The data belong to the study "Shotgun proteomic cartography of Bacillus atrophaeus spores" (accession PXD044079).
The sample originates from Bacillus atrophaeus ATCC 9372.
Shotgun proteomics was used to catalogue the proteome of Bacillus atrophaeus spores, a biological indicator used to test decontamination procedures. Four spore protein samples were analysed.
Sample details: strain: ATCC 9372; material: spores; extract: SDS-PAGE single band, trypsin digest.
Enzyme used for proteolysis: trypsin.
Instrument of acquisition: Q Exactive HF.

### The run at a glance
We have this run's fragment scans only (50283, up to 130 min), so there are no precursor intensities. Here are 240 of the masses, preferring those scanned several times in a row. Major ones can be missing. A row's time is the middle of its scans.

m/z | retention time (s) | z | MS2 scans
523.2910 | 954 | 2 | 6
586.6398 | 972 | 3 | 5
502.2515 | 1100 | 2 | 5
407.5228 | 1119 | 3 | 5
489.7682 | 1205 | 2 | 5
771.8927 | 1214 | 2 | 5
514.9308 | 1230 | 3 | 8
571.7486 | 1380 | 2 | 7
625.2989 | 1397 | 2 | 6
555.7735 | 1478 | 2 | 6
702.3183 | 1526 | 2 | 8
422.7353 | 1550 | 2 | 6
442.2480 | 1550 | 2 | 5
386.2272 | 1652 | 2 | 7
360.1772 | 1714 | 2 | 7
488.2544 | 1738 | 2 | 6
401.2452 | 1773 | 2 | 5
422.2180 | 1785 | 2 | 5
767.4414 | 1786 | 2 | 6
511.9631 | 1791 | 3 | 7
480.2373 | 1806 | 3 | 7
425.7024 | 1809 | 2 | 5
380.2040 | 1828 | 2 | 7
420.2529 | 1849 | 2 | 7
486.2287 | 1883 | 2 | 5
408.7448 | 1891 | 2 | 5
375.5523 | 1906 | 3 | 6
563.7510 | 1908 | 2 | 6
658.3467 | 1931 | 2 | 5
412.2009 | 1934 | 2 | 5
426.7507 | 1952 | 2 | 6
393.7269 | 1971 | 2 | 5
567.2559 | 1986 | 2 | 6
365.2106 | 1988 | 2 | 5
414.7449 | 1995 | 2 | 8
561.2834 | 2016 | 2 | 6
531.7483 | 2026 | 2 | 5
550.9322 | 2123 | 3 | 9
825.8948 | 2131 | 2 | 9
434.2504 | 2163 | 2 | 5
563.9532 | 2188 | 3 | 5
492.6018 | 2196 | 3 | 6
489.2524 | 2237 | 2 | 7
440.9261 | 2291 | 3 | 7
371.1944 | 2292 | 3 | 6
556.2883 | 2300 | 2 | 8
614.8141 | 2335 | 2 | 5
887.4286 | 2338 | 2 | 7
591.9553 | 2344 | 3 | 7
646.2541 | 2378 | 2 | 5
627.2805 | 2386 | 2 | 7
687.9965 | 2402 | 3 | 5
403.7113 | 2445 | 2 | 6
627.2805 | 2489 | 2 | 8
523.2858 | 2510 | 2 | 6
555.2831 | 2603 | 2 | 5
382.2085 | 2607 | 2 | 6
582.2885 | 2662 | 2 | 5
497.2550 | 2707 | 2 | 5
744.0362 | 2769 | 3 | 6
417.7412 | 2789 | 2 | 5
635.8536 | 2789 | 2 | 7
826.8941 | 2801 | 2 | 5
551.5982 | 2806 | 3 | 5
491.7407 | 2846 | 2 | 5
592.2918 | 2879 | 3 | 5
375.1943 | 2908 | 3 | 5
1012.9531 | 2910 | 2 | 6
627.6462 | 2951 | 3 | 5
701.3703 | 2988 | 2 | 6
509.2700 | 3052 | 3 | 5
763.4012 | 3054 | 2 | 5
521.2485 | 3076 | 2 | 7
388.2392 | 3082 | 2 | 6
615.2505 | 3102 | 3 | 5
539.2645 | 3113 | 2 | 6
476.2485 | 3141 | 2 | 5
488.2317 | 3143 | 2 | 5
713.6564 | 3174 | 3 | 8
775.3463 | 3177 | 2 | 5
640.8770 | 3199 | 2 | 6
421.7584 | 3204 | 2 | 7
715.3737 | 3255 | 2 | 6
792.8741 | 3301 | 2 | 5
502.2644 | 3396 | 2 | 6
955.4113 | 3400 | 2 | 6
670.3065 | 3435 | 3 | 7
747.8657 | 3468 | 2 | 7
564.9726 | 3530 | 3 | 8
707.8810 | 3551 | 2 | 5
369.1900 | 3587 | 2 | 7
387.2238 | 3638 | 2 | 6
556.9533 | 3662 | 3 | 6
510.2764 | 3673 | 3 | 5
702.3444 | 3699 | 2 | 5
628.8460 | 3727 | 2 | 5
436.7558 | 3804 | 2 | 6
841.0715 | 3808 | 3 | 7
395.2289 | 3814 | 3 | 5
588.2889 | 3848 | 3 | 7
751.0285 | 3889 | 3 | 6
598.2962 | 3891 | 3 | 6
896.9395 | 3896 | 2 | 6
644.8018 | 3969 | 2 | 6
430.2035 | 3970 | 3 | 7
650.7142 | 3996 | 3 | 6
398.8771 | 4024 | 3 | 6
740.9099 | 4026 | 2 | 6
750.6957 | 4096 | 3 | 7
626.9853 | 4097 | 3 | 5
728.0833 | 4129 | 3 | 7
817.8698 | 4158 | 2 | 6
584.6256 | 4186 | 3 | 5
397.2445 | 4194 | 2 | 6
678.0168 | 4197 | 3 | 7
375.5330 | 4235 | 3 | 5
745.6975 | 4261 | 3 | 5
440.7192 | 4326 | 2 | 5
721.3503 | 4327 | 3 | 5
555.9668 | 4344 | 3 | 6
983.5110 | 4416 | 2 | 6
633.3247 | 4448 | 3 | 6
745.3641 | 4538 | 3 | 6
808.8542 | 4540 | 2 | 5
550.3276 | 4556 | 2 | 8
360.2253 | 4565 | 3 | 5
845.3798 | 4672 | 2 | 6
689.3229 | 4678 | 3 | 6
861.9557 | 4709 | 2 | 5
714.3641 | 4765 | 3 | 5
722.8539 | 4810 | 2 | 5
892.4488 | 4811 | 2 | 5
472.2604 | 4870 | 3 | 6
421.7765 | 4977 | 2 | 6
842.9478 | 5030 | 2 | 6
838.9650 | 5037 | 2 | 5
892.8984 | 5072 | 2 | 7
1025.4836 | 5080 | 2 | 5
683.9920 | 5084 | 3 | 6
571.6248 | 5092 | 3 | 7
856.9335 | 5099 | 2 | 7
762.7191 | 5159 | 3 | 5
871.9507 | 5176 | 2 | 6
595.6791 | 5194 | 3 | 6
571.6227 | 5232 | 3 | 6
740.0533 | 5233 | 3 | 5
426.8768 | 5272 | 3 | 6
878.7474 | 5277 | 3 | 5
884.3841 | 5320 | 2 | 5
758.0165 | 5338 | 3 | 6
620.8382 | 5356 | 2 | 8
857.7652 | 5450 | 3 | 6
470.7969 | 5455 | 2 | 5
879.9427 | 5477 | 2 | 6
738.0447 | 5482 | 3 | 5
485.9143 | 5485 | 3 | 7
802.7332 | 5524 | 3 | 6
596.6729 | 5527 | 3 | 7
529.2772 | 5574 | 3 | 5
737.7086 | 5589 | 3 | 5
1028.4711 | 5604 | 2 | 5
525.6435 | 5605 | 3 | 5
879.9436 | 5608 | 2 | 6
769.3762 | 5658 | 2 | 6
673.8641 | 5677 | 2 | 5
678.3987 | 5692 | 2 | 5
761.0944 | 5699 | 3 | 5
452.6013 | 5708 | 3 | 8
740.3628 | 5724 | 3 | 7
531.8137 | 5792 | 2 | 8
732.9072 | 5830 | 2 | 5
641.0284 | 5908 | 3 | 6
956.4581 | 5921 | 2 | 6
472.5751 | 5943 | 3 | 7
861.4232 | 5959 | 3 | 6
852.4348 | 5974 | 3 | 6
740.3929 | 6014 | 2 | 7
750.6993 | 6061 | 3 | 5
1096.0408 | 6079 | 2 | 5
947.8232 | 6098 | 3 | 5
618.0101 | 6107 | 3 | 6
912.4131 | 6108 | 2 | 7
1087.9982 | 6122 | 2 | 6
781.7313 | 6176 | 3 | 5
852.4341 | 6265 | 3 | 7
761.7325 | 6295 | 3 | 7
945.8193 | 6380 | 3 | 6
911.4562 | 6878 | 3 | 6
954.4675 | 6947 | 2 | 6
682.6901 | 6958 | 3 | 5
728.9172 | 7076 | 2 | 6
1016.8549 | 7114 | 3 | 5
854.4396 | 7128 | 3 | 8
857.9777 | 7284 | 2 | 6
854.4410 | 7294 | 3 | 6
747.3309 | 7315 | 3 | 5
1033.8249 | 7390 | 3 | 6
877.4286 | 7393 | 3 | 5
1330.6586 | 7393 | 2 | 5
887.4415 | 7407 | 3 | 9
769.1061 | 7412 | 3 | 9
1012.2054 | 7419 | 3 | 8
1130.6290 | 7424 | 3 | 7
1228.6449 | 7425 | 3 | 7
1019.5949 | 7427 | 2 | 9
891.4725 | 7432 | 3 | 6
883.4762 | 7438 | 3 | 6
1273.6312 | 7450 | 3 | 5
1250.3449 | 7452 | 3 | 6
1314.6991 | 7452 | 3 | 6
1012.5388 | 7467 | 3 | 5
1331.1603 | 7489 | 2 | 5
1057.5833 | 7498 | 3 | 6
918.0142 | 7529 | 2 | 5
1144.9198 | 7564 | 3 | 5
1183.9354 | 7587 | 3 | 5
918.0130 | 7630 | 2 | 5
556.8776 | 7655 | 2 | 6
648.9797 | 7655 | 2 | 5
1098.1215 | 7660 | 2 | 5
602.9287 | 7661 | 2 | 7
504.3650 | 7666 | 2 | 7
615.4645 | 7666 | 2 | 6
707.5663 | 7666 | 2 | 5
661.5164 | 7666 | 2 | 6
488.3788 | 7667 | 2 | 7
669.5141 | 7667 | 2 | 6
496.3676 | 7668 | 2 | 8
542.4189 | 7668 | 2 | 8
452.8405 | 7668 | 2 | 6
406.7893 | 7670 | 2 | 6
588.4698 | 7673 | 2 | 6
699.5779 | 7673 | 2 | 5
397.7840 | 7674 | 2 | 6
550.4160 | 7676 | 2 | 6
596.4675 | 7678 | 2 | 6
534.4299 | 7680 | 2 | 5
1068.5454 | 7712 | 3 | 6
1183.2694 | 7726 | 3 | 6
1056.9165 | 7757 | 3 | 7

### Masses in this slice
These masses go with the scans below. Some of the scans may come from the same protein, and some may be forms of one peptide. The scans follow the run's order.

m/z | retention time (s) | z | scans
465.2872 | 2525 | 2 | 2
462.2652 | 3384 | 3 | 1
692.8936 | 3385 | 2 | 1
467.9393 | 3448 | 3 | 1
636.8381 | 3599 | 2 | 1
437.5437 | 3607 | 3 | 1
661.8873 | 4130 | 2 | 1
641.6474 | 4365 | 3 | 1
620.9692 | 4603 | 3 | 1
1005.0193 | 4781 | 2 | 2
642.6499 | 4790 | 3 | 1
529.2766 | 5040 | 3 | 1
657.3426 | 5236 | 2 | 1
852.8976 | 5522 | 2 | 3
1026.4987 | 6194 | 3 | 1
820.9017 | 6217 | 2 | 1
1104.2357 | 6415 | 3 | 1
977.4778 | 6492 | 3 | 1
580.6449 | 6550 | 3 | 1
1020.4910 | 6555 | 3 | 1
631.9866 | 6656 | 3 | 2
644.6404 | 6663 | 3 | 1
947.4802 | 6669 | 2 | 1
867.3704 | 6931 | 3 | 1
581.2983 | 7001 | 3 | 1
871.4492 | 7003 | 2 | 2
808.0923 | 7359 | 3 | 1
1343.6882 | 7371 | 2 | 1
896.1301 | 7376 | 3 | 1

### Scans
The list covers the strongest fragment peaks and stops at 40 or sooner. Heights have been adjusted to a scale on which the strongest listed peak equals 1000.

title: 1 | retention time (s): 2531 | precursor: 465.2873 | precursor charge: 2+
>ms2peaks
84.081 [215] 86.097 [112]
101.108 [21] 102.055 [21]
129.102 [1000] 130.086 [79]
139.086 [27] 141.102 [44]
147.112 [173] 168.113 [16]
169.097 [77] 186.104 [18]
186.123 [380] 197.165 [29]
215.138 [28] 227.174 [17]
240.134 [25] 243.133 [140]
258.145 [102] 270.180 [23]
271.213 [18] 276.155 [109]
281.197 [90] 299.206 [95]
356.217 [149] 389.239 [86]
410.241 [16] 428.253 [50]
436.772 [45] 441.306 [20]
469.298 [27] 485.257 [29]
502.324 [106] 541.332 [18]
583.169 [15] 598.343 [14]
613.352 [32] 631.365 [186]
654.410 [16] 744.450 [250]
Proposed peptides:
  GKIELLEK 99%
Matched peaks:
mz,ion
84.08,immonium K-NH3
86.10,immonium L/I
101.11,immonium K
102.06,immonium E
129.10,y1-H2O
130.09,y1-NH3
147.11,y1
168.11,b2-H2O
169.10,b2-NH3
186.12,b2
215.14,int IE-CO
227.17,int LL
243.13,int IE
258.15,y2-H2O
271.21,a3
276.16,y2
281.20,b3-H2O
299.21,b3
356.22,int IEL
389.24,y3
410.24,b4-H2O
428.25,b4
436.77,y7^2
469.30,int IELL
485.26,int ELLE
502.32,y4
541.33,b5
613.35,y5-H2O
631.37,y5
654.41,b6
744.45,y6

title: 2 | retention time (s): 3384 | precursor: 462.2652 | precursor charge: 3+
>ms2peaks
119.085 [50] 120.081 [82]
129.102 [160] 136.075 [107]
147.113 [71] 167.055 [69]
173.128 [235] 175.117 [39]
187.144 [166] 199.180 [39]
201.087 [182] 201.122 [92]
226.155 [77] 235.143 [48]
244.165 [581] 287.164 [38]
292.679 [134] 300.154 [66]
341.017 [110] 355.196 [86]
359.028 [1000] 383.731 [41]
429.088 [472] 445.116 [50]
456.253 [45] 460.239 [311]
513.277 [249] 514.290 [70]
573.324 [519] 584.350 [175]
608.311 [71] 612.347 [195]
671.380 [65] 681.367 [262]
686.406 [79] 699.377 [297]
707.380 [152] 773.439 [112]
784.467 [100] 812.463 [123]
Proposed peptides:
  LRGEGVSILSEPK 99%
Matched peaks:
mz,ion
129.10,y1-H2O
147.11,y1
173.13,int SI-CO
201.12,int SI
226.16,y2-H2O
244.17,y2
287.16,y5^2
355.20,y3-H2O
456.25,b4
460.24,y4
513.28,b5
573.32,y5
584.35,a6
612.35,b6
671.38,a7
681.37,b7-H2O
686.41,y6
699.38,b7
773.44,y7
784.47,a8
812.46,b8

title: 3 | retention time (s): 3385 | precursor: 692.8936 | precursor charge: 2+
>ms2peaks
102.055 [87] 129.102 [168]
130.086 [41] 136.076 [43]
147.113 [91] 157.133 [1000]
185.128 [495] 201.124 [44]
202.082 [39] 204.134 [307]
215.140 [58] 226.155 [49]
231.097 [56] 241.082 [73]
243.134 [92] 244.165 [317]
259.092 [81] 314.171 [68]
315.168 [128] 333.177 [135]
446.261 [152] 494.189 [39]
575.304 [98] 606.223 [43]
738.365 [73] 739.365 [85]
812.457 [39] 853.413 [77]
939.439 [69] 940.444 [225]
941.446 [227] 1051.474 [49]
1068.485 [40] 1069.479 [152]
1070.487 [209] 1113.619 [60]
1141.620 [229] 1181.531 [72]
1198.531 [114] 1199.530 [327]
The same neutral mass as scan 2, at another charge and at about the same time. Shared peaks include scan 2's b8, y1 and y2.
Proposed peptides:
  LRGEGVSILSEPK 90%
Matched peaks:
mz,ion
102.06,immonium E
129.10,y1-H2O
130.09,y1-NH3
147.11,y1
226.16,y2-H2O
244.17,y2
812.46,b8
1113.62,a11
1141.62,b11
Another precursor seems to contribute: ALEESNYELEGK (2+, m/z 691.33): b2 185.13, y2 204.13, b3 314.17, y3 333.18, y4 446.26, y5 575.30, y6 738.37, y8 939.44, y9 1068.49

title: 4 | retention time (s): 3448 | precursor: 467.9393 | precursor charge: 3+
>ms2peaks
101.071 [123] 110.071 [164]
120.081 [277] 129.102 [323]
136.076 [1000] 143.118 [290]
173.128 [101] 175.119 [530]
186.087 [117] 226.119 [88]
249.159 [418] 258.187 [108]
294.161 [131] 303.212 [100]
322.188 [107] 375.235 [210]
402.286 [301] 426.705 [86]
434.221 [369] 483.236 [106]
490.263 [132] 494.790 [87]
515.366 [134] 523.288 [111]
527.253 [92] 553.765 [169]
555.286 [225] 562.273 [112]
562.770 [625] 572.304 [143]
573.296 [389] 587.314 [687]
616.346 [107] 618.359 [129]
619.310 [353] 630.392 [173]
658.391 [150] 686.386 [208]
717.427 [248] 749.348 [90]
Proposed peptides:
  GLDKASISDIVKR 99%
Matched peaks:
mz,ion
143.12,a2
175.12,y1
258.19,y4^2
303.21,y2
402.29,y3
494.79,y9^2
515.37,y4
572.30,b6
616.35,y11^2
630.39,y5
717.43,y6

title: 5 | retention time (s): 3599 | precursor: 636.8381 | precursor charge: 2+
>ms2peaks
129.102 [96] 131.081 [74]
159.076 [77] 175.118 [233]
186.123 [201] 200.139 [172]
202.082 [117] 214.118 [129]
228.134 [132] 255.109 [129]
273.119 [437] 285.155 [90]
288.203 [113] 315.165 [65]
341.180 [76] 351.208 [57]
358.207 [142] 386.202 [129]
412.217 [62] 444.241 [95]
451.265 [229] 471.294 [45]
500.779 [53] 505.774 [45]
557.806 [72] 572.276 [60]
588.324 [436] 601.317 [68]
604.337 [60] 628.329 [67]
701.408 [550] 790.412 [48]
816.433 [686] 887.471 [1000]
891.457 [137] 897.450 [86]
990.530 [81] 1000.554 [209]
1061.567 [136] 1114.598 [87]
Proposed peptides:
  ASNLADIHYIR 99%
Matched peaks:
mz,ion
131.08,a2
159.08,b2
175.12,y1
200.14,int NL-CO
202.08,int SN
228.13,int NL
255.11,b3-H2O
273.12,b3
288.20,y2
315.17,int SNL
351.21,y5^2
358.21,a4
386.20,b4
444.24,y7^2
451.27,y3
500.78,y8^2
557.81,y9^2
588.32,y4
601.32,y10^2
628.33,precursor-NH3^2
701.41,y5
816.43,y6
887.47,y7
1000.55,y8
1114.60,y9

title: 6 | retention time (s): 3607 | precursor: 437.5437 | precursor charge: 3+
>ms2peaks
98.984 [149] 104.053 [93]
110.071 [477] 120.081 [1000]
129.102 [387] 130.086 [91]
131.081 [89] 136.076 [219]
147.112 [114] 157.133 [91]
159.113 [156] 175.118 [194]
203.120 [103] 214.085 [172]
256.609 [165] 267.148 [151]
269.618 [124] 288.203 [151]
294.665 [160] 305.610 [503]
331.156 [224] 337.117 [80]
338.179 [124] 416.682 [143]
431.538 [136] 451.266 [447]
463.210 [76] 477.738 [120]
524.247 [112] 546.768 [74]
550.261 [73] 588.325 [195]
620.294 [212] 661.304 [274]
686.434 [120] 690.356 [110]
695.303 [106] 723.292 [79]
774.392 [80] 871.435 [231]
Relative to scan 5, this peptide measures about 37.95 Da heavier. Recurring here: that scan's y1, y2, y3 and y4. Moved by the same mass, divided by the ion's charge: scan 5's y7^2 to 463.21, y10^2 to 620.29.
Proposed peptides:
  ASNLADIHYIR, carrying a calcium ion in place of two protons (+37.947 Da) at an undetermined site 90%
Matched peaks:
mz,ion
110.07,immonium H
131.08,a2
136.08,immonium Y
175.12,y1
288.20,y2
294.67,y4^2
431.54,precursor-H2O^3
451.27,y3
463.21,y7^2
588.33,y4
620.29,y10^2
695.30,a7
723.29,b7

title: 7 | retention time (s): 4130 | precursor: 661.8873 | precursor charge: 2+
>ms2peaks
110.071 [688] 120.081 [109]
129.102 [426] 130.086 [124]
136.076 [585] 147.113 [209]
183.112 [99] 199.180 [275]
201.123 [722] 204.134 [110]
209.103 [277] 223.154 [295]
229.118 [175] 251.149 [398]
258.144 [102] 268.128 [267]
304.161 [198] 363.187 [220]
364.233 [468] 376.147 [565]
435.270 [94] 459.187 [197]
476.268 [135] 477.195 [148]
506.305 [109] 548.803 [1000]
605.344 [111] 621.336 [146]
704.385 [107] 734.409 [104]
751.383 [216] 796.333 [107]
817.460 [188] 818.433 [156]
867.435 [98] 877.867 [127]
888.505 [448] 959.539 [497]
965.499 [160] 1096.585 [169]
Proposed peptides:
  ILHAAIEVISEK 99%
Matched peaks:
mz,ion
110.07,immonium H
129.10,y1-H2O
130.09,y1-NH3
147.11,y1
183.11,int IS-H2O
199.18,a2
201.12,int IS
209.10,int HA
223.15,int LH-CO
229.12,int EV
251.15,int LH
258.14,y2-H2O
363.19,y3
364.23,b3
435.27,b4
476.27,y4
506.31,b5
548.80,y10^2
605.34,y11^2
704.39,y6
817.46,y7
888.51,y8
959.54,y9
1096.59,y10

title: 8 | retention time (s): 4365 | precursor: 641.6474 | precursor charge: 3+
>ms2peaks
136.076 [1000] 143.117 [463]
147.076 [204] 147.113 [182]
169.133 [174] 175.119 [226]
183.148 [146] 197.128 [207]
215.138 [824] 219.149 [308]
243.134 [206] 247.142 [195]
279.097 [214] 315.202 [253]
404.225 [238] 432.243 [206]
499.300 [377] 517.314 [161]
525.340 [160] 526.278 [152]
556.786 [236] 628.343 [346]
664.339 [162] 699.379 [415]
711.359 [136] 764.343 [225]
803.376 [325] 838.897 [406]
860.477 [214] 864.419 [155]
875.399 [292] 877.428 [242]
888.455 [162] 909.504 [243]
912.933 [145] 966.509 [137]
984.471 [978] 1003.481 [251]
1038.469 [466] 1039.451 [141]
Proposed peptides:
  VFAYDFEGKRYDVGEK 90%
Matched peaks:
mz,ion
136.08,immonium Y
147.11,y1
219.15,a2
247.14,b2
432.24,y4
526.28,y9^2
664.34,y11^2
803.38,y13^2
838.90,y14^2

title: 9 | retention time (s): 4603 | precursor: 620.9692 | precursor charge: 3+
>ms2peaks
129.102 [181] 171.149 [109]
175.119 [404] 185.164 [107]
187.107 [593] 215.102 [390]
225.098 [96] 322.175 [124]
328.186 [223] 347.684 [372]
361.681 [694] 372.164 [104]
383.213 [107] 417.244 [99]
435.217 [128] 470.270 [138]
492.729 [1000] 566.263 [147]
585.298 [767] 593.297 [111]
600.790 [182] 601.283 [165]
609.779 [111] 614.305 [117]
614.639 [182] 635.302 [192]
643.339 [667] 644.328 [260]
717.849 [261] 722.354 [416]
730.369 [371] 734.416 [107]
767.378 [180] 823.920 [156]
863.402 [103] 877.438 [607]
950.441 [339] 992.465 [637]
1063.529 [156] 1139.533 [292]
Proposed peptides:
  RAIEDHFDFSPELER 99%
Matched peaks:
mz,ion
175.12,y1
322.18,y5^2
361.68,b6^2
417.24,y3
435.22,b7^2
470.27,b4
492.73,b8^2
566.26,b9^2
585.30,b5
609.78,b10^2
643.34,y5
722.35,b6
730.37,y6
877.44,y7
992.47,y8
1139.53,y9
Another precursor seems to contribute: DVLVFSHLSIDHDAHR (3+, m/z 620.99): b2 215.10, b3 328.19, y3 383.21, y5 635.30, y8 950.44, y9 1063.53

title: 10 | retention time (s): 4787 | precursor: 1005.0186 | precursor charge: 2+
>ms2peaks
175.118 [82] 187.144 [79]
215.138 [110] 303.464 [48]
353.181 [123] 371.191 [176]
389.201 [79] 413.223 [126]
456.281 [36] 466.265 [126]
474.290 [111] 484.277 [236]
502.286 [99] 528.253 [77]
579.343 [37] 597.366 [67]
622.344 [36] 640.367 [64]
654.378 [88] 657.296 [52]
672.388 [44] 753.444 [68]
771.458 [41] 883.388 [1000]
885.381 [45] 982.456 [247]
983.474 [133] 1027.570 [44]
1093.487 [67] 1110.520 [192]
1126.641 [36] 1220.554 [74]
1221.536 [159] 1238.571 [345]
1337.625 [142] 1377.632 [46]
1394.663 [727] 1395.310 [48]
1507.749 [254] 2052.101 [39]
Proposed peptides:
  TLSSIIGVQQVPEEDTHR 99%
Matched peaks:
mz,ion
175.12,y1
187.14,a2
215.14,b2
371.19,b4-H2O
389.20,b4
413.22,y3
474.29,a5
484.28,b5-H2O
502.29,b5
528.25,y4
597.37,b6-H2O
654.38,b7-H2O
657.30,y5
672.39,b7
753.44,b8-H2O
771.46,b8
883.39,y7
982.46,y8
1027.57,b10
1093.49,y9-NH3
1110.52,y9
1126.64,b11
1220.55,y10-H2O
1221.54,y10-NH3
1238.57,y10
1337.63,y11
1377.63,y12-NH3
1394.66,y12
1507.75,y13

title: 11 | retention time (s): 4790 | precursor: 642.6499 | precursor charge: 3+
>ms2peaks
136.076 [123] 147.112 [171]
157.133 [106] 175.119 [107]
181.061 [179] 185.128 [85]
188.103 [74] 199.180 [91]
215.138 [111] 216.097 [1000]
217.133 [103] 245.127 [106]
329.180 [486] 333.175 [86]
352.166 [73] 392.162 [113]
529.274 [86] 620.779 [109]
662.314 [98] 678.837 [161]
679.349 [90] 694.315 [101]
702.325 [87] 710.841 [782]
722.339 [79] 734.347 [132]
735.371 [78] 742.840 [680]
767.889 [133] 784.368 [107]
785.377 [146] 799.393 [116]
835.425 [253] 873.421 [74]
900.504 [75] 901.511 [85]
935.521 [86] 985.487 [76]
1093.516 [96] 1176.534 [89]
Proposed peptides:
  SQLIPFM(+15.99)EELM(+15.99)NKGEK 99%
Matched peaks:
mz,ion
147.11,y1
188.10,a2
216.10,b2
217.13,int PF-CO
245.13,int PF
329.18,b3
333.18,y3
392.16,int PFM(+15.99)
620.78,y10^2
662.31,y11-CH4SO^2
694.32,y11^2
710.84,y12-CH4SO^2
722.34,y6
742.84,y12^2
835.43,y7
1093.52,y9

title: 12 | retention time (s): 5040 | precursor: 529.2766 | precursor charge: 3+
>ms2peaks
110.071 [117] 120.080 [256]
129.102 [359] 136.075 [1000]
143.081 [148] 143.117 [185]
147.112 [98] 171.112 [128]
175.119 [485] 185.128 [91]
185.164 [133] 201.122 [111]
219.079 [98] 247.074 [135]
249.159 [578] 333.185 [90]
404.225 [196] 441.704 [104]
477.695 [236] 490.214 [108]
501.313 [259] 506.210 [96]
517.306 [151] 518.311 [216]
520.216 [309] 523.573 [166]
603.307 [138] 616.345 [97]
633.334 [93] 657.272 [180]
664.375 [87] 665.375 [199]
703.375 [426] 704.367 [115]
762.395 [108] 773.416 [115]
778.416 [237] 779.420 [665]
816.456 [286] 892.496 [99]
Proposed peptides:
  AVENNEIISDINVR 99%
Matched peaks:
mz,ion
143.12,a2
171.11,b2
175.12,y1
501.31,y4
616.35,y5
703.38,y6
816.46,y7
Another precursor seems to contribute: YLNFISAAR (2+, m/z 527.79): y4 404.23, y5 517.31, y6 664.38, y7 778.42

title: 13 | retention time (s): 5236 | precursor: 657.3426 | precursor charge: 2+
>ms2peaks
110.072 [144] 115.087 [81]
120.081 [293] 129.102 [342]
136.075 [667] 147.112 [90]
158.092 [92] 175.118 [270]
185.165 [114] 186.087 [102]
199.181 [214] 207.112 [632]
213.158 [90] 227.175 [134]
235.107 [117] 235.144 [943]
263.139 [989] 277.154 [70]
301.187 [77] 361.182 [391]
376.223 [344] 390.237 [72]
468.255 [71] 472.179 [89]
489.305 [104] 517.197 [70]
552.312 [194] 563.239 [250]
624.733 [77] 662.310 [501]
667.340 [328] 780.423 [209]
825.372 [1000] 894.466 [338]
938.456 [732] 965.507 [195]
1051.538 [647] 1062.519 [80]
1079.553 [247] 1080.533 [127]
Proposed peptides:
  YVILYVSDGER 99%
Matched peaks:
mz,ion
136.08,immonium Y
158.09,y1-NH3
175.12,y1
185.17,int VI-CO
199.18,int IL-CO
213.16,int VI
227.18,int IL
235.14,a2
263.14,b2
277.15,int LY
361.18,y3
376.22,b3
390.24,int ILY
489.31,b4
563.24,y5
662.31,y6
825.37,y7
938.46,y8
1051.54,y9

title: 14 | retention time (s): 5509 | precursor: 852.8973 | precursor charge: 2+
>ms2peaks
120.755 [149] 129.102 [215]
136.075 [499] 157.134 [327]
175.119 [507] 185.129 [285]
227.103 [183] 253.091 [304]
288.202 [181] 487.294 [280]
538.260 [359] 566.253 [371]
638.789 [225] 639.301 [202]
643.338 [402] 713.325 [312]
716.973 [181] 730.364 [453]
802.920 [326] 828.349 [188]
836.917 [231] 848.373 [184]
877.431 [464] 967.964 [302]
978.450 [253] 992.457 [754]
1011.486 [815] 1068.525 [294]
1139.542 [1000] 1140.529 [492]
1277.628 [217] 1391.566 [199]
Compared with scan 9, the neutral mass is about 156.11 Da lighter. Shared peaks include scan 9's y1, y5, y6, y7, y8 and y9. Moved by the same mass: that scan's b6 to 566.25 (b5 here).
Proposed peptides:
  AIEDHFDFSPELER 99%
Matched peaks:
mz,ion
157.13,a2
175.12,y1
185.13,b2
227.10,int PE
253.09,int DH
538.26,a5
566.25,b5
638.79,y10^2
643.34,y5
713.33,b6
730.36,y6
828.35,b7
877.43,y7
992.46,y8
1139.54,y9

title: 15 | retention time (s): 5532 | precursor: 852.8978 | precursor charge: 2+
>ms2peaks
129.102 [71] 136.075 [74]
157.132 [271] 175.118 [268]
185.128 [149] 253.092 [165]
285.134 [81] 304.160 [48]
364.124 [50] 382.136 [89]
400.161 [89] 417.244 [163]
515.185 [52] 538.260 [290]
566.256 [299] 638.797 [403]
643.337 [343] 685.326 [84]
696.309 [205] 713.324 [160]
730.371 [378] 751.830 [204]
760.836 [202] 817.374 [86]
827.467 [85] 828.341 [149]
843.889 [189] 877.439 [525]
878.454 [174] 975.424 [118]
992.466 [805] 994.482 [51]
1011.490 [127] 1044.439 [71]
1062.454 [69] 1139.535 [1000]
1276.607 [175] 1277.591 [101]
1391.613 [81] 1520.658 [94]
Same precursor as scan 14 and at about the same time. Shared peaks include that scan's b7, y1, y5, y6, y7, y8, y9 and y10^2.
Proposed peptides:
  AIEDHFDFSPELER 99%
Matched peaks:
mz,ion
157.13,a2
175.12,y1
185.13,b2
253.09,int DH
285.13,int HF
304.16,y2
364.12,int EDH-H2O
382.14,int EDH
400.16,int DHF
417.24,y3
515.19,int DHFD
538.26,a5
566.26,b5
638.80,y10^2
643.34,y5
685.33,a6
696.31,y11^2
713.32,b6
730.37,y6
751.83,y12-H2O^2
760.84,y12^2
817.37,y13^2
828.34,b7
843.89,precursor-H2O^2
877.44,y7
975.42,b8
992.47,y8
1044.44,b9-H2O
1062.45,b9
1139.54,y9
1276.61,y10
1391.61,y11
1520.66,y12

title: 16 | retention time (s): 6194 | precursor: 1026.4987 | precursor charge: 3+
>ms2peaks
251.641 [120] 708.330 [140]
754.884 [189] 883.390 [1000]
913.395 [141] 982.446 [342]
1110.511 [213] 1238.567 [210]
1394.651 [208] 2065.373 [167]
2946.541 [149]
Proposed peptides:
  QLM(+15.99)DEYDRTLSSIIGVQQVPEEDTHR via the M+2 peak 60%
Matched peaks:
mz,ion
883.39,y7
982.45,y8
1110.51,y9
1238.57,y10
1394.65,y12

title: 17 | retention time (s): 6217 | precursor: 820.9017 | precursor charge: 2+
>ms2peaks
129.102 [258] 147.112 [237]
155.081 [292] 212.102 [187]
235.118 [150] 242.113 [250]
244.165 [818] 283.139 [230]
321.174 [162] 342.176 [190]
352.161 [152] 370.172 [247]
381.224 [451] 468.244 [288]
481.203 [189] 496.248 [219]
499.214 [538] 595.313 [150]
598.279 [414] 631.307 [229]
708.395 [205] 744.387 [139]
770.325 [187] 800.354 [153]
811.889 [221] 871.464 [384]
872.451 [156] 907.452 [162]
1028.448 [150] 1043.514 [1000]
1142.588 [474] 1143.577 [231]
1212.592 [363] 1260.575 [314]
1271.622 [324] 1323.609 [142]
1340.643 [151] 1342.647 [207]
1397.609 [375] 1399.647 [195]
Proposed peptides:
  AGTAQGTFYLYFSSK 99%
Matched peaks:
mz,ion
129.10,y1-H2O
147.11,y1
212.10,b3-H2O
283.14,b4-H2O
321.17,y3
468.24,y4
598.28,y10-NH3^2
631.31,y5
744.39,y6
811.89,precursor-H2O^2
907.45,y7
1212.59,y10
1323.61,y11-NH3
1340.64,y11

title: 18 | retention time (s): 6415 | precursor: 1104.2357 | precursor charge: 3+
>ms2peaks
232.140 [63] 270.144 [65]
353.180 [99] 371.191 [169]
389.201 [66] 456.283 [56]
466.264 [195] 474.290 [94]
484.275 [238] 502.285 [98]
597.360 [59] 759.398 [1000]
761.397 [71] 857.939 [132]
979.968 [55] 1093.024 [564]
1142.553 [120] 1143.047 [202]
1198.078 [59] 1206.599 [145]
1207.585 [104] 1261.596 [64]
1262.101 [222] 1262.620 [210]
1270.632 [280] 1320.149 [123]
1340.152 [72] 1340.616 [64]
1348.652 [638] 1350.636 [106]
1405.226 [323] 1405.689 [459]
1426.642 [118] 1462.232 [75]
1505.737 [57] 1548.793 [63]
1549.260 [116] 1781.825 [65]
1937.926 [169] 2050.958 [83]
Proposed peptides:
  TLSSIIGVQQVPEEDTHRYGIIDPLTSEGR 90%
Matched peaks:
mz,ion
232.14,y2
371.19,b4-H2O
389.20,b4
474.29,a5
484.28,b5-H2O
502.29,b5
597.36,b6-H2O
759.40,y7
857.94,y15^2
979.97,y17^2
1093.02,y19^2
1142.55,y20^2
1143.05,y20^2 13C
1198.08,y21-NH3^2
1206.60,y21^2
1261.60,y22-H2O^2
1262.10,y22-NH3^2
1270.63,y22^2
1320.15,y23^2
1340.15,y24-NH3^2
1348.65,y24^2
1405.23,y25^2
1548.79,y28^2

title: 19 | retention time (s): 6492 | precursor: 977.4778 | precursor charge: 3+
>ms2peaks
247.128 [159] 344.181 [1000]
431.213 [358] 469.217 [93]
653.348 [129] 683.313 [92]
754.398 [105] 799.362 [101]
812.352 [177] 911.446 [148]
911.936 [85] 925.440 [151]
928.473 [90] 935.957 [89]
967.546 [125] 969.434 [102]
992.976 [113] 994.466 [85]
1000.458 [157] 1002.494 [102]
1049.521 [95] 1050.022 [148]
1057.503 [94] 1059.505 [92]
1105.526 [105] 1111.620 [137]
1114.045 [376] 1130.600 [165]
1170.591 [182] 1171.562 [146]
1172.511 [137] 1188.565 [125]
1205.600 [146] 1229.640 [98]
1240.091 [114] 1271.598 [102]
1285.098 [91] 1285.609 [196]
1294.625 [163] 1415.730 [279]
Proposed peptides:
  VKPWGQTVAYVADPDGHYIEIC(+57.02)SPVE 90%
Matched peaks:
mz,ion
247.13,y2
344.18,y3
431.21,y4
469.22,int PWGQ
683.31,int PDGHYI
911.45,b17^2
992.98,b18^2
1049.52,b19^2
1050.02,b19^2 13C
1105.53,b20-NH3^2
1114.05,b20^2
1130.60,b10
1170.59,b21^2
1285.10,b23-H2O^2
1285.61,b23-H2O^2 13C
1415.73,b13

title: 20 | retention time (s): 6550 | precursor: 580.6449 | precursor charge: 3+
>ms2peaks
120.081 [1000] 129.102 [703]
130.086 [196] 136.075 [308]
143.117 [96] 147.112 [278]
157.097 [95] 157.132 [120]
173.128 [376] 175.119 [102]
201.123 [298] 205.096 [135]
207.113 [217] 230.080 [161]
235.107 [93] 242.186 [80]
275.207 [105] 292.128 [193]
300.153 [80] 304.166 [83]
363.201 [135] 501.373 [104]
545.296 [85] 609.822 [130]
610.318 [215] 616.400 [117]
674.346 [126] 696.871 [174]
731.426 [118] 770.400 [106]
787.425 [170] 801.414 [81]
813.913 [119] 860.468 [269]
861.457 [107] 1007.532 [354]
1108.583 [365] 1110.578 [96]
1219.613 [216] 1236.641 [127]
Proposed peptides:
  LSFGVQTFEDDLLKK 99%
Matched peaks:
mz,ion
120.08,immonium F
129.10,y1-H2O
130.09,y1-NH3
147.11,y1
157.10,int GV
173.13,a2
201.12,b2
205.10,int FG
207.11,int SF-CO
235.11,int SF
242.19,int LK
275.21,y2
292.13,int SFG
304.17,int FGV
501.37,y4
609.82,y10-H2O^2
616.40,y5
696.87,y12^2
731.43,y6
770.40,y13^2
813.91,y14^2
860.47,y7
1007.53,y8
1108.58,y9
1219.61,y10-NH3
1236.64,y10

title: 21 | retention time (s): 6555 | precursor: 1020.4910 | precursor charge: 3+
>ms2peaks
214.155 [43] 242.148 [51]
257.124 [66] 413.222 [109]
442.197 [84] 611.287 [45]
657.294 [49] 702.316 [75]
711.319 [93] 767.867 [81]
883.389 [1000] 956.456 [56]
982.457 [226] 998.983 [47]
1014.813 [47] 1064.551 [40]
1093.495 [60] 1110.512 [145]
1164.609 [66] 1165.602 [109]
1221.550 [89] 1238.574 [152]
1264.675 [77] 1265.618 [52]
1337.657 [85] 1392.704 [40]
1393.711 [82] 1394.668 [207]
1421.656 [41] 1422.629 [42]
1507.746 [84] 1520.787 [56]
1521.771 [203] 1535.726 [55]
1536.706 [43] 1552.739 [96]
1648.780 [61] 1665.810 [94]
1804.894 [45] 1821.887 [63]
Against scan 10, this peptide measures about 1050.43 Da heavier. The peaks in common include that scan's y3, y5, y7, y8, y9, y10, y12 and y13. Shifted by that mass: that scan's b5 to 1552.74 (b13 here), b8 to 1821.89 (b16 here).
Proposed peptides:
  QLMDEYDRTLSSIIGVQQVPEEDTHR 90%
Matched peaks:
mz,ion
214.16,a2
242.15,b2
257.12,int QQ
413.22,y3
442.20,y7^2
657.29,y5
711.32,b12-H2O^2
767.87,b13-H2O^2
883.39,y7
982.46,y8
1014.81,precursor-NH3^3
1093.50,y9-NH3
1110.51,y9
1221.55,y10-NH3
1238.57,y10
1337.66,y11
1394.67,y12
1422.63,b12-NH3
1507.75,y13
1552.74,b13
1648.78,b14-NH3
1665.81,b14
1804.89,b16-NH3
1821.89,b16

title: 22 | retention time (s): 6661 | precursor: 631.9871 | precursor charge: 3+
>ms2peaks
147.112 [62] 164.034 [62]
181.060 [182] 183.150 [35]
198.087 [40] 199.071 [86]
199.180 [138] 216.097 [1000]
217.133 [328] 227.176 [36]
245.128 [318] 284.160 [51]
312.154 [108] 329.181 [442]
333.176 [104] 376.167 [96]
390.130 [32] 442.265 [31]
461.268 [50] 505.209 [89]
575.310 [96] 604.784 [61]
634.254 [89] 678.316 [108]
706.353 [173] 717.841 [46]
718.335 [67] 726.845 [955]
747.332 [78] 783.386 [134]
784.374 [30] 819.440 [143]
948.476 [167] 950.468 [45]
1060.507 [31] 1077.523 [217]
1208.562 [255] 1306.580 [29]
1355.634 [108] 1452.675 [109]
Relative to scan 11, the neutral mass is about 31.99 Da lighter. Shared peaks include scan 11's b2, b3, y1 and y3. Shifted by that mass, divided by the ion's charge: scan 11's y10^2 to 604.78, y11^2 to 678.32, y12^2 to 726.85.
Proposed peptides:
  SQLIPFMEELMNKGEK 99%
Matched peaks:
mz,ion
147.11,y1
198.09,b2-H2O
199.07,b2-NH3
199.18,int LI-CO
216.10,b2
217.13,int PF-CO
227.18,int LI
245.13,int PF
312.15,b3-NH3
329.18,b3
333.18,y3
376.17,int PFM
390.13,int MEE
442.27,b4
461.27,y4
505.21,int PFME
575.31,y5
604.78,y10^2
634.25,int PFMEE
678.32,y11^2
706.35,y6
717.84,y12-H2O^2
718.34,y12-NH3^2
726.85,y12^2
747.33,int PFMEEL
783.39,y13^2
819.44,y7
948.48,y8
1077.52,y9
1208.56,y10
1355.63,y11
1452.68,y12

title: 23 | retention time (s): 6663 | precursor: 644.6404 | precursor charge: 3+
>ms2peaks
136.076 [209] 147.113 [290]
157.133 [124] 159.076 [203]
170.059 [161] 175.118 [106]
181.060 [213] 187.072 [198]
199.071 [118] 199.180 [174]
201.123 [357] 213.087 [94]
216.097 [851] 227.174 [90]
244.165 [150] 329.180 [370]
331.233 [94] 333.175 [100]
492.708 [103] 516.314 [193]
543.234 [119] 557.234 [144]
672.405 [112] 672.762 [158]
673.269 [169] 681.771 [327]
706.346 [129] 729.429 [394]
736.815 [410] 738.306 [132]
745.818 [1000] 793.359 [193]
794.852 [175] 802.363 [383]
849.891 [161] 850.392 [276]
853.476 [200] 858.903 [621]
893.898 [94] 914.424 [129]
Proposed peptides:
  SQLIPFMEELMNKGEK + a potassium ion in place of a proton (+37.956 Da) (site open) 40%
Matched peaks:
mz,ion
147.11,y1
159.08,int GE-CO
187.07,int GE
199.07,b2-NH3
199.18,int LI-CO
216.10,b2
227.17,int LI
329.18,b3
333.18,y3
706.35,y6
736.82,y12-H2O^2
745.82,y12^2
793.36,y13-H2O^2
802.36,y13^2
849.89,y14-H2O^2
850.39,y14-NH3^2
858.90,y14^2
914.42,y15-NH3^2

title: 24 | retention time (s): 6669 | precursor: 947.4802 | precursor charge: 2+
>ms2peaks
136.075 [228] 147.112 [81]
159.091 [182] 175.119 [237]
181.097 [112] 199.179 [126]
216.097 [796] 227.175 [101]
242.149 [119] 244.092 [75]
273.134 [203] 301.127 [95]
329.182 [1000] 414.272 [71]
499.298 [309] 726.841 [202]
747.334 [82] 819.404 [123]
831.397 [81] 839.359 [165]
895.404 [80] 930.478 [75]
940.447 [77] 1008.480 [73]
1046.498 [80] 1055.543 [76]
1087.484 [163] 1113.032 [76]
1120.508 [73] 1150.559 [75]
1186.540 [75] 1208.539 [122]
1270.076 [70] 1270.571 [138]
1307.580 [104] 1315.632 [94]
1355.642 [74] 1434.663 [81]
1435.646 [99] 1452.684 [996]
The same neutral mass as scan 22, at another charge and at about the same time. Recurring here: scan 22's b2, b3, y1, y11, y12 and y12^2.
Proposed peptides:
  SQLIPFMEELMNKGEK 90%
Matched peaks:
mz,ion
147.11,y1
199.18,int LI-CO
216.10,b2
227.18,int LI
242.15,int QL
329.18,b3
726.84,y12^2
747.33,int PFMEEL
930.48,y8-H2O
1355.64,y11
1434.66,y12-H2O
1435.65,y12-NH3
1452.68,y12

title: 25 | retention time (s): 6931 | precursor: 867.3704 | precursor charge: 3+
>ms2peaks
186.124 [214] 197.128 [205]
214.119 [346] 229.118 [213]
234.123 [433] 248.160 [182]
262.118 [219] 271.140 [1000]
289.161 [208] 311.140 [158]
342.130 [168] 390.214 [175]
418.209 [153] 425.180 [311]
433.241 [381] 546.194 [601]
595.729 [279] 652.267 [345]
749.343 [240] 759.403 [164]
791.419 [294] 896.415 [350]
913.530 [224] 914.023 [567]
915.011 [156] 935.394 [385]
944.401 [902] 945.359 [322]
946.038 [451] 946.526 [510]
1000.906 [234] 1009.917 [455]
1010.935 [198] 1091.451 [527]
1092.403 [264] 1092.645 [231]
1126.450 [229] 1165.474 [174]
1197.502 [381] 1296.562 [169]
Proposed peptides: no confident match

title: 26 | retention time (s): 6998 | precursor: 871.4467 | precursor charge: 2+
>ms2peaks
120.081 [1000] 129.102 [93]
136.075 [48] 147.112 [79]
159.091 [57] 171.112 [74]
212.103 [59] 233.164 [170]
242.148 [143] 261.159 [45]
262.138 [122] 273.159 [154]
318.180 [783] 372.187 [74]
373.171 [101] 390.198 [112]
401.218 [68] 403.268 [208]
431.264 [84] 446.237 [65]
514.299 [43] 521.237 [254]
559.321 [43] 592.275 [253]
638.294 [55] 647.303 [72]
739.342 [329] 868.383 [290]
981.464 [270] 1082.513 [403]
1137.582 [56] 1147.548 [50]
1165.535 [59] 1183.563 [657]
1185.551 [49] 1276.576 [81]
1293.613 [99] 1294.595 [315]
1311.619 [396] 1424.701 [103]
Proposed peptides:
  LGFIQTTLEFAMQDK 99%
Matched peaks:
mz,ion
120.08,immonium F
129.10,y1-H2O
147.11,y1
171.11,b2
233.16,int FI-CO
242.15,int IQ
261.16,int FI
262.14,y2
318.18,b3
372.19,y3-H2O
373.17,y3-NH3
390.20,y3
403.27,a4
431.26,b4
446.24,int GFIQ
521.24,y4
559.32,b5
592.28,y5
647.30,y11-H2O^2
739.34,y6
868.38,y7
981.46,y8
1082.51,y9
1183.56,y10
1293.61,y11-H2O
1294.60,y11-NH3
1311.62,y11
1424.70,y12

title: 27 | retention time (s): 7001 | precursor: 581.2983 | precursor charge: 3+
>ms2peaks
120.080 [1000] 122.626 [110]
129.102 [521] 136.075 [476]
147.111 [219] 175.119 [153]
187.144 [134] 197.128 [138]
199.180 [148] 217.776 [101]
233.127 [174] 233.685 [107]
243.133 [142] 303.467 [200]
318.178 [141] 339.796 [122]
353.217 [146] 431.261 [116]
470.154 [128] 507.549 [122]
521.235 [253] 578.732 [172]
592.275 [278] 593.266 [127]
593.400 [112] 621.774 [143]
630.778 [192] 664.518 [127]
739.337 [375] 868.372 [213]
The same neutral mass as scan 26, at another charge and at about the same time. The peaks in common include that scan's b3, b4, y1, y4, y5, y6 and y7.
Proposed peptides:
  LGFIQTTLEFAMQDK 99%
Matched peaks:
mz,ion
120.08,immonium F
129.10,y1-H2O
147.11,y1
243.13,int LE
318.18,b3
431.26,b4
521.24,y4
592.28,y5
739.34,y6
868.37,y7

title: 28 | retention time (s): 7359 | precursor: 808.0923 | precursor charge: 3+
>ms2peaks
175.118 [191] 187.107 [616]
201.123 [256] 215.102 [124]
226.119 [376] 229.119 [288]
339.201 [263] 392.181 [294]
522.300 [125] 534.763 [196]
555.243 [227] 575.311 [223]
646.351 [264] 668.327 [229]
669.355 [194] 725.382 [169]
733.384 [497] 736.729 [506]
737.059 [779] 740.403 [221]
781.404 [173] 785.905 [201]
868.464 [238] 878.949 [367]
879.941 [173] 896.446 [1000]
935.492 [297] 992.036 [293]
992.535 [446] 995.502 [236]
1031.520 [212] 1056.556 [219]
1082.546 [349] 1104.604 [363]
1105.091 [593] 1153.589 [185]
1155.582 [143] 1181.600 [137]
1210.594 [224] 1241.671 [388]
Proposed peptides: unknown

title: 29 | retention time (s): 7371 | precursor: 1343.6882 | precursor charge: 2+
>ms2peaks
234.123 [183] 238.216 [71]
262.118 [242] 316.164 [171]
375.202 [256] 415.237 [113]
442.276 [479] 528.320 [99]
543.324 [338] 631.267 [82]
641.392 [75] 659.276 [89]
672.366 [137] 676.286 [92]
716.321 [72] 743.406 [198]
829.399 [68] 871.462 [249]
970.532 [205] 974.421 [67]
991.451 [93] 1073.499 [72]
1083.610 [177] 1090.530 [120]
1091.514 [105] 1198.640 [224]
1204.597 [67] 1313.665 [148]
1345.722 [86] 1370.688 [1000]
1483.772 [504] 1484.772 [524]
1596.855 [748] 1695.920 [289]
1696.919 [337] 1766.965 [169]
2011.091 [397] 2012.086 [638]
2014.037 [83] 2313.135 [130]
Proposed peptides:
  NFIGDEPFAVLLGDDIVQAETPGLR 99%
Matched peaks:
mz,ion
234.12,a2
262.12,b2
316.16,int PFA
375.20,b3
442.28,y4
528.32,int PFAVL
543.32,y5
672.37,y6
676.29,b6
743.41,y7
871.46,y8
970.53,y9
974.42,b9-NH3
991.45,b9
1073.50,b10-NH3
1083.61,y10
1198.64,y11
1313.67,y12
1370.69,y13
1483.77,y14
1484.77,y14 13C
1596.86,y15
1695.92,y16
1696.92,y16 13C
1766.97,y17
2011.09,y19
2012.09,y19 13C

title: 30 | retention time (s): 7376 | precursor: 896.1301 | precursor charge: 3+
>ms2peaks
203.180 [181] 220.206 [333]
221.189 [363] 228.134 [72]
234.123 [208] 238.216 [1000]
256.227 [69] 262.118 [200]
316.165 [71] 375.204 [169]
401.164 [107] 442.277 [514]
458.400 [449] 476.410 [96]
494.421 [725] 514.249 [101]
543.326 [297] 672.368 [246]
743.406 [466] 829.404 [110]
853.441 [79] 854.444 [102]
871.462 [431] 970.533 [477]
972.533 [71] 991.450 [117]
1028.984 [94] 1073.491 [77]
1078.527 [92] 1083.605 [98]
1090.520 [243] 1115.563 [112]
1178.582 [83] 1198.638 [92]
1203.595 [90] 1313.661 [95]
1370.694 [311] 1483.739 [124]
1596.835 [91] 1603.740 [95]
Same neutral mass as scan 29, in a different charge state and at about the same time. Recurring here: that scan's y7, y8, y9, y10, y11, y12, y13 and y15.
Proposed peptides:
  NFIGDEPFAVLLGDDIVQAETPGLR 99%
Matched peaks:
mz,ion
228.13,int VQ
234.12,a2
262.12,b2
316.17,int PFA
375.20,b3
401.16,int LGDD
442.28,y4
543.33,y5
672.37,y6
743.41,y7
853.44,y8-H2O
854.44,y8-NH3
871.46,y8
970.53,y9
991.45,b9
1073.49,b10-NH3
1083.61,y10
1090.52,b10
1198.64,y11
1203.60,b11
1313.66,y12
1370.69,y13
1596.84,y15
1603.74,b15

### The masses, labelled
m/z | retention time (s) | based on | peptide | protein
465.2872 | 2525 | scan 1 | GKIELLEK | UTP--glucose-1-phosphate uridylyltransferase (A0ABM5M1Q4)
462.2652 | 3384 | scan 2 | LRGEGVSILSEPK | Glyoxalase family protein (A0ABM5LZS7)
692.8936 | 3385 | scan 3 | LRGEGVSILSEPK | Glyoxalase family protein (A0ABM5LZS7)
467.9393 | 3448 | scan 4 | GLDKASISDIVKR | TetR family transcriptional regulator (A0ABM5M1F8)
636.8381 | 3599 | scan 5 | ASNLADIHYIR | UTP--glucose-1-phosphate uridylyltransferase (A0ABM5M1Q4)
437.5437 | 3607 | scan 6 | ASNLADIHYIR with a calcium ion in place of two protons (+37.947 Da) (unlocalised) | UTP--glucose-1-phosphate uridylyltransferase (A0ABM5M1Q4)
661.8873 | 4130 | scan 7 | ILHAAIEVISEK | TetR family transcriptional regulator (A0ABM5M1F8)
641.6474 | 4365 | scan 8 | VFAYDFEGKRYDVGEK | UTP--glucose-1-phosphate uridylyltransferase (A0ABM5M1Q4)
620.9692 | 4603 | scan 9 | RAIEDHFDFSPELER | UTP--glucose-1-phosphate uridylyltransferase (A0ABM5M1Q4)
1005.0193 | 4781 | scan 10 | TLSSIIGVQQVPEEDTHR | UTP--glucose-1-phosphate uridylyltransferase (A0ABM5M1Q4)
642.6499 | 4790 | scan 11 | SQLIPFM(+15.99)EELM(+15.99)NKGEK | UTP--glucose-1-phosphate uridylyltransferase (A0ABM5M1Q4)
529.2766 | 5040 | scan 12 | AVENNEIISDINVR | TetR family transcriptional regulator (A0ABM5M1F8)
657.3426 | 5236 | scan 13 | YVILYVSDGER | Glyoxalase family protein (A0ABM5LZS7)
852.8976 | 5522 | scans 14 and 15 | AIEDHFDFSPELER | UTP--glucose-1-phosphate uridylyltransferase (A0ABM5M1Q4)
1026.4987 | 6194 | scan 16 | QLM(+15.99)DEYDRTLSSIIGVQQVPEEDTHR via the M+2 peak (uncertain) | UTP--glucose-1-phosphate uridylyltransferase (A0ABM5M1Q4), if the peptide is right
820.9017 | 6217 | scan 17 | AGTAQGTFYLYFSSK | TetR family transcriptional regulator (A0ABM5M1F8)
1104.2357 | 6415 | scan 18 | TLSSIIGVQQVPEEDTHRYGIIDPLTSEGR | UTP--glucose-1-phosphate uridylyltransferase (A0ABM5M1Q4)
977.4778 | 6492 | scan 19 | VKPWGQTVAYVADPDGHYIEIC(+57.02)SPVE | Glyoxalase family protein (A0ABM5LZS7)
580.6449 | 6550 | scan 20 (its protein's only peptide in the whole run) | LSFGVQTFEDDLLKK | Heme chaperone HemW (A0ABN3ZDX4) (rests on one peptide)
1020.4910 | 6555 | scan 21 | QLMDEYDRTLSSIIGVQQVPEEDTHR | UTP--glucose-1-phosphate uridylyltransferase (A0ABM5M1Q4)
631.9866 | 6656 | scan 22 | SQLIPFMEELMNKGEK | UTP--glucose-1-phosphate uridylyltransferase (A0ABM5M1Q4)
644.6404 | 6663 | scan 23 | SQLIPFMEELMNKGEK, carrying a potassium ion in place of a proton (+37.956 Da) at an undetermined site (only a guess) | UTP--glucose-1-phosphate uridylyltransferase (A0ABM5M1Q4), if the peptide is right
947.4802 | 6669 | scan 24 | SQLIPFMEELMNKGEK | UTP--glucose-1-phosphate uridylyltransferase (A0ABM5M1Q4)
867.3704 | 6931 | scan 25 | unknown | -
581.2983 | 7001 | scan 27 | LGFIQTTLEFAMQDK | UTP--glucose-1-phosphate uridylyltransferase (A0ABM5M1Q4)
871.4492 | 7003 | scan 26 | LGFIQTTLEFAMQDK | UTP--glucose-1-phosphate uridylyltransferase (A0ABM5M1Q4)
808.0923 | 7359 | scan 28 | unknown | -
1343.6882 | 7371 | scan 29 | NFIGDEPFAVLLGDDIVQAETPGLR | UTP--glucose-1-phosphate uridylyltransferase (A0ABM5M1Q4)
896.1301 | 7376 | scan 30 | NFIGDEPFAVLLGDDIVQAETPGLR | UTP--glucose-1-phosphate uridylyltransferase (A0ABM5M1Q4)

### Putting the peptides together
- Scans 1, 5, 6, 8, 9, 10, 11, 14, 15, 18, 21, 22, 24, 26, 27, 29 and 30: 11 peptides of UTP--glucose-1-phosphate uridylyltransferase (BATR1942_15735, A0ABM5M1Q4). These scans cover residues 62-76, 82-89, 93-103, 119-181, 243-273 and 277-292 of its 292 residues. Scans 16 and 23 may belong here too.
- Scans 2, 3, 13 and 19: 3 peptides of Glyoxalase family protein (BATR1942_12110, A0ABM5LZS7). These scans cover residues 7-17 and 89-127 of its 127 residues.
- Scans 4, 7, 12 and 17: 4 peptides of TetR family transcriptional regulator (BATR1942_15185, A0ABM5M1F8). These scans cover residues 12-51 and 136-149 of its 194 residues.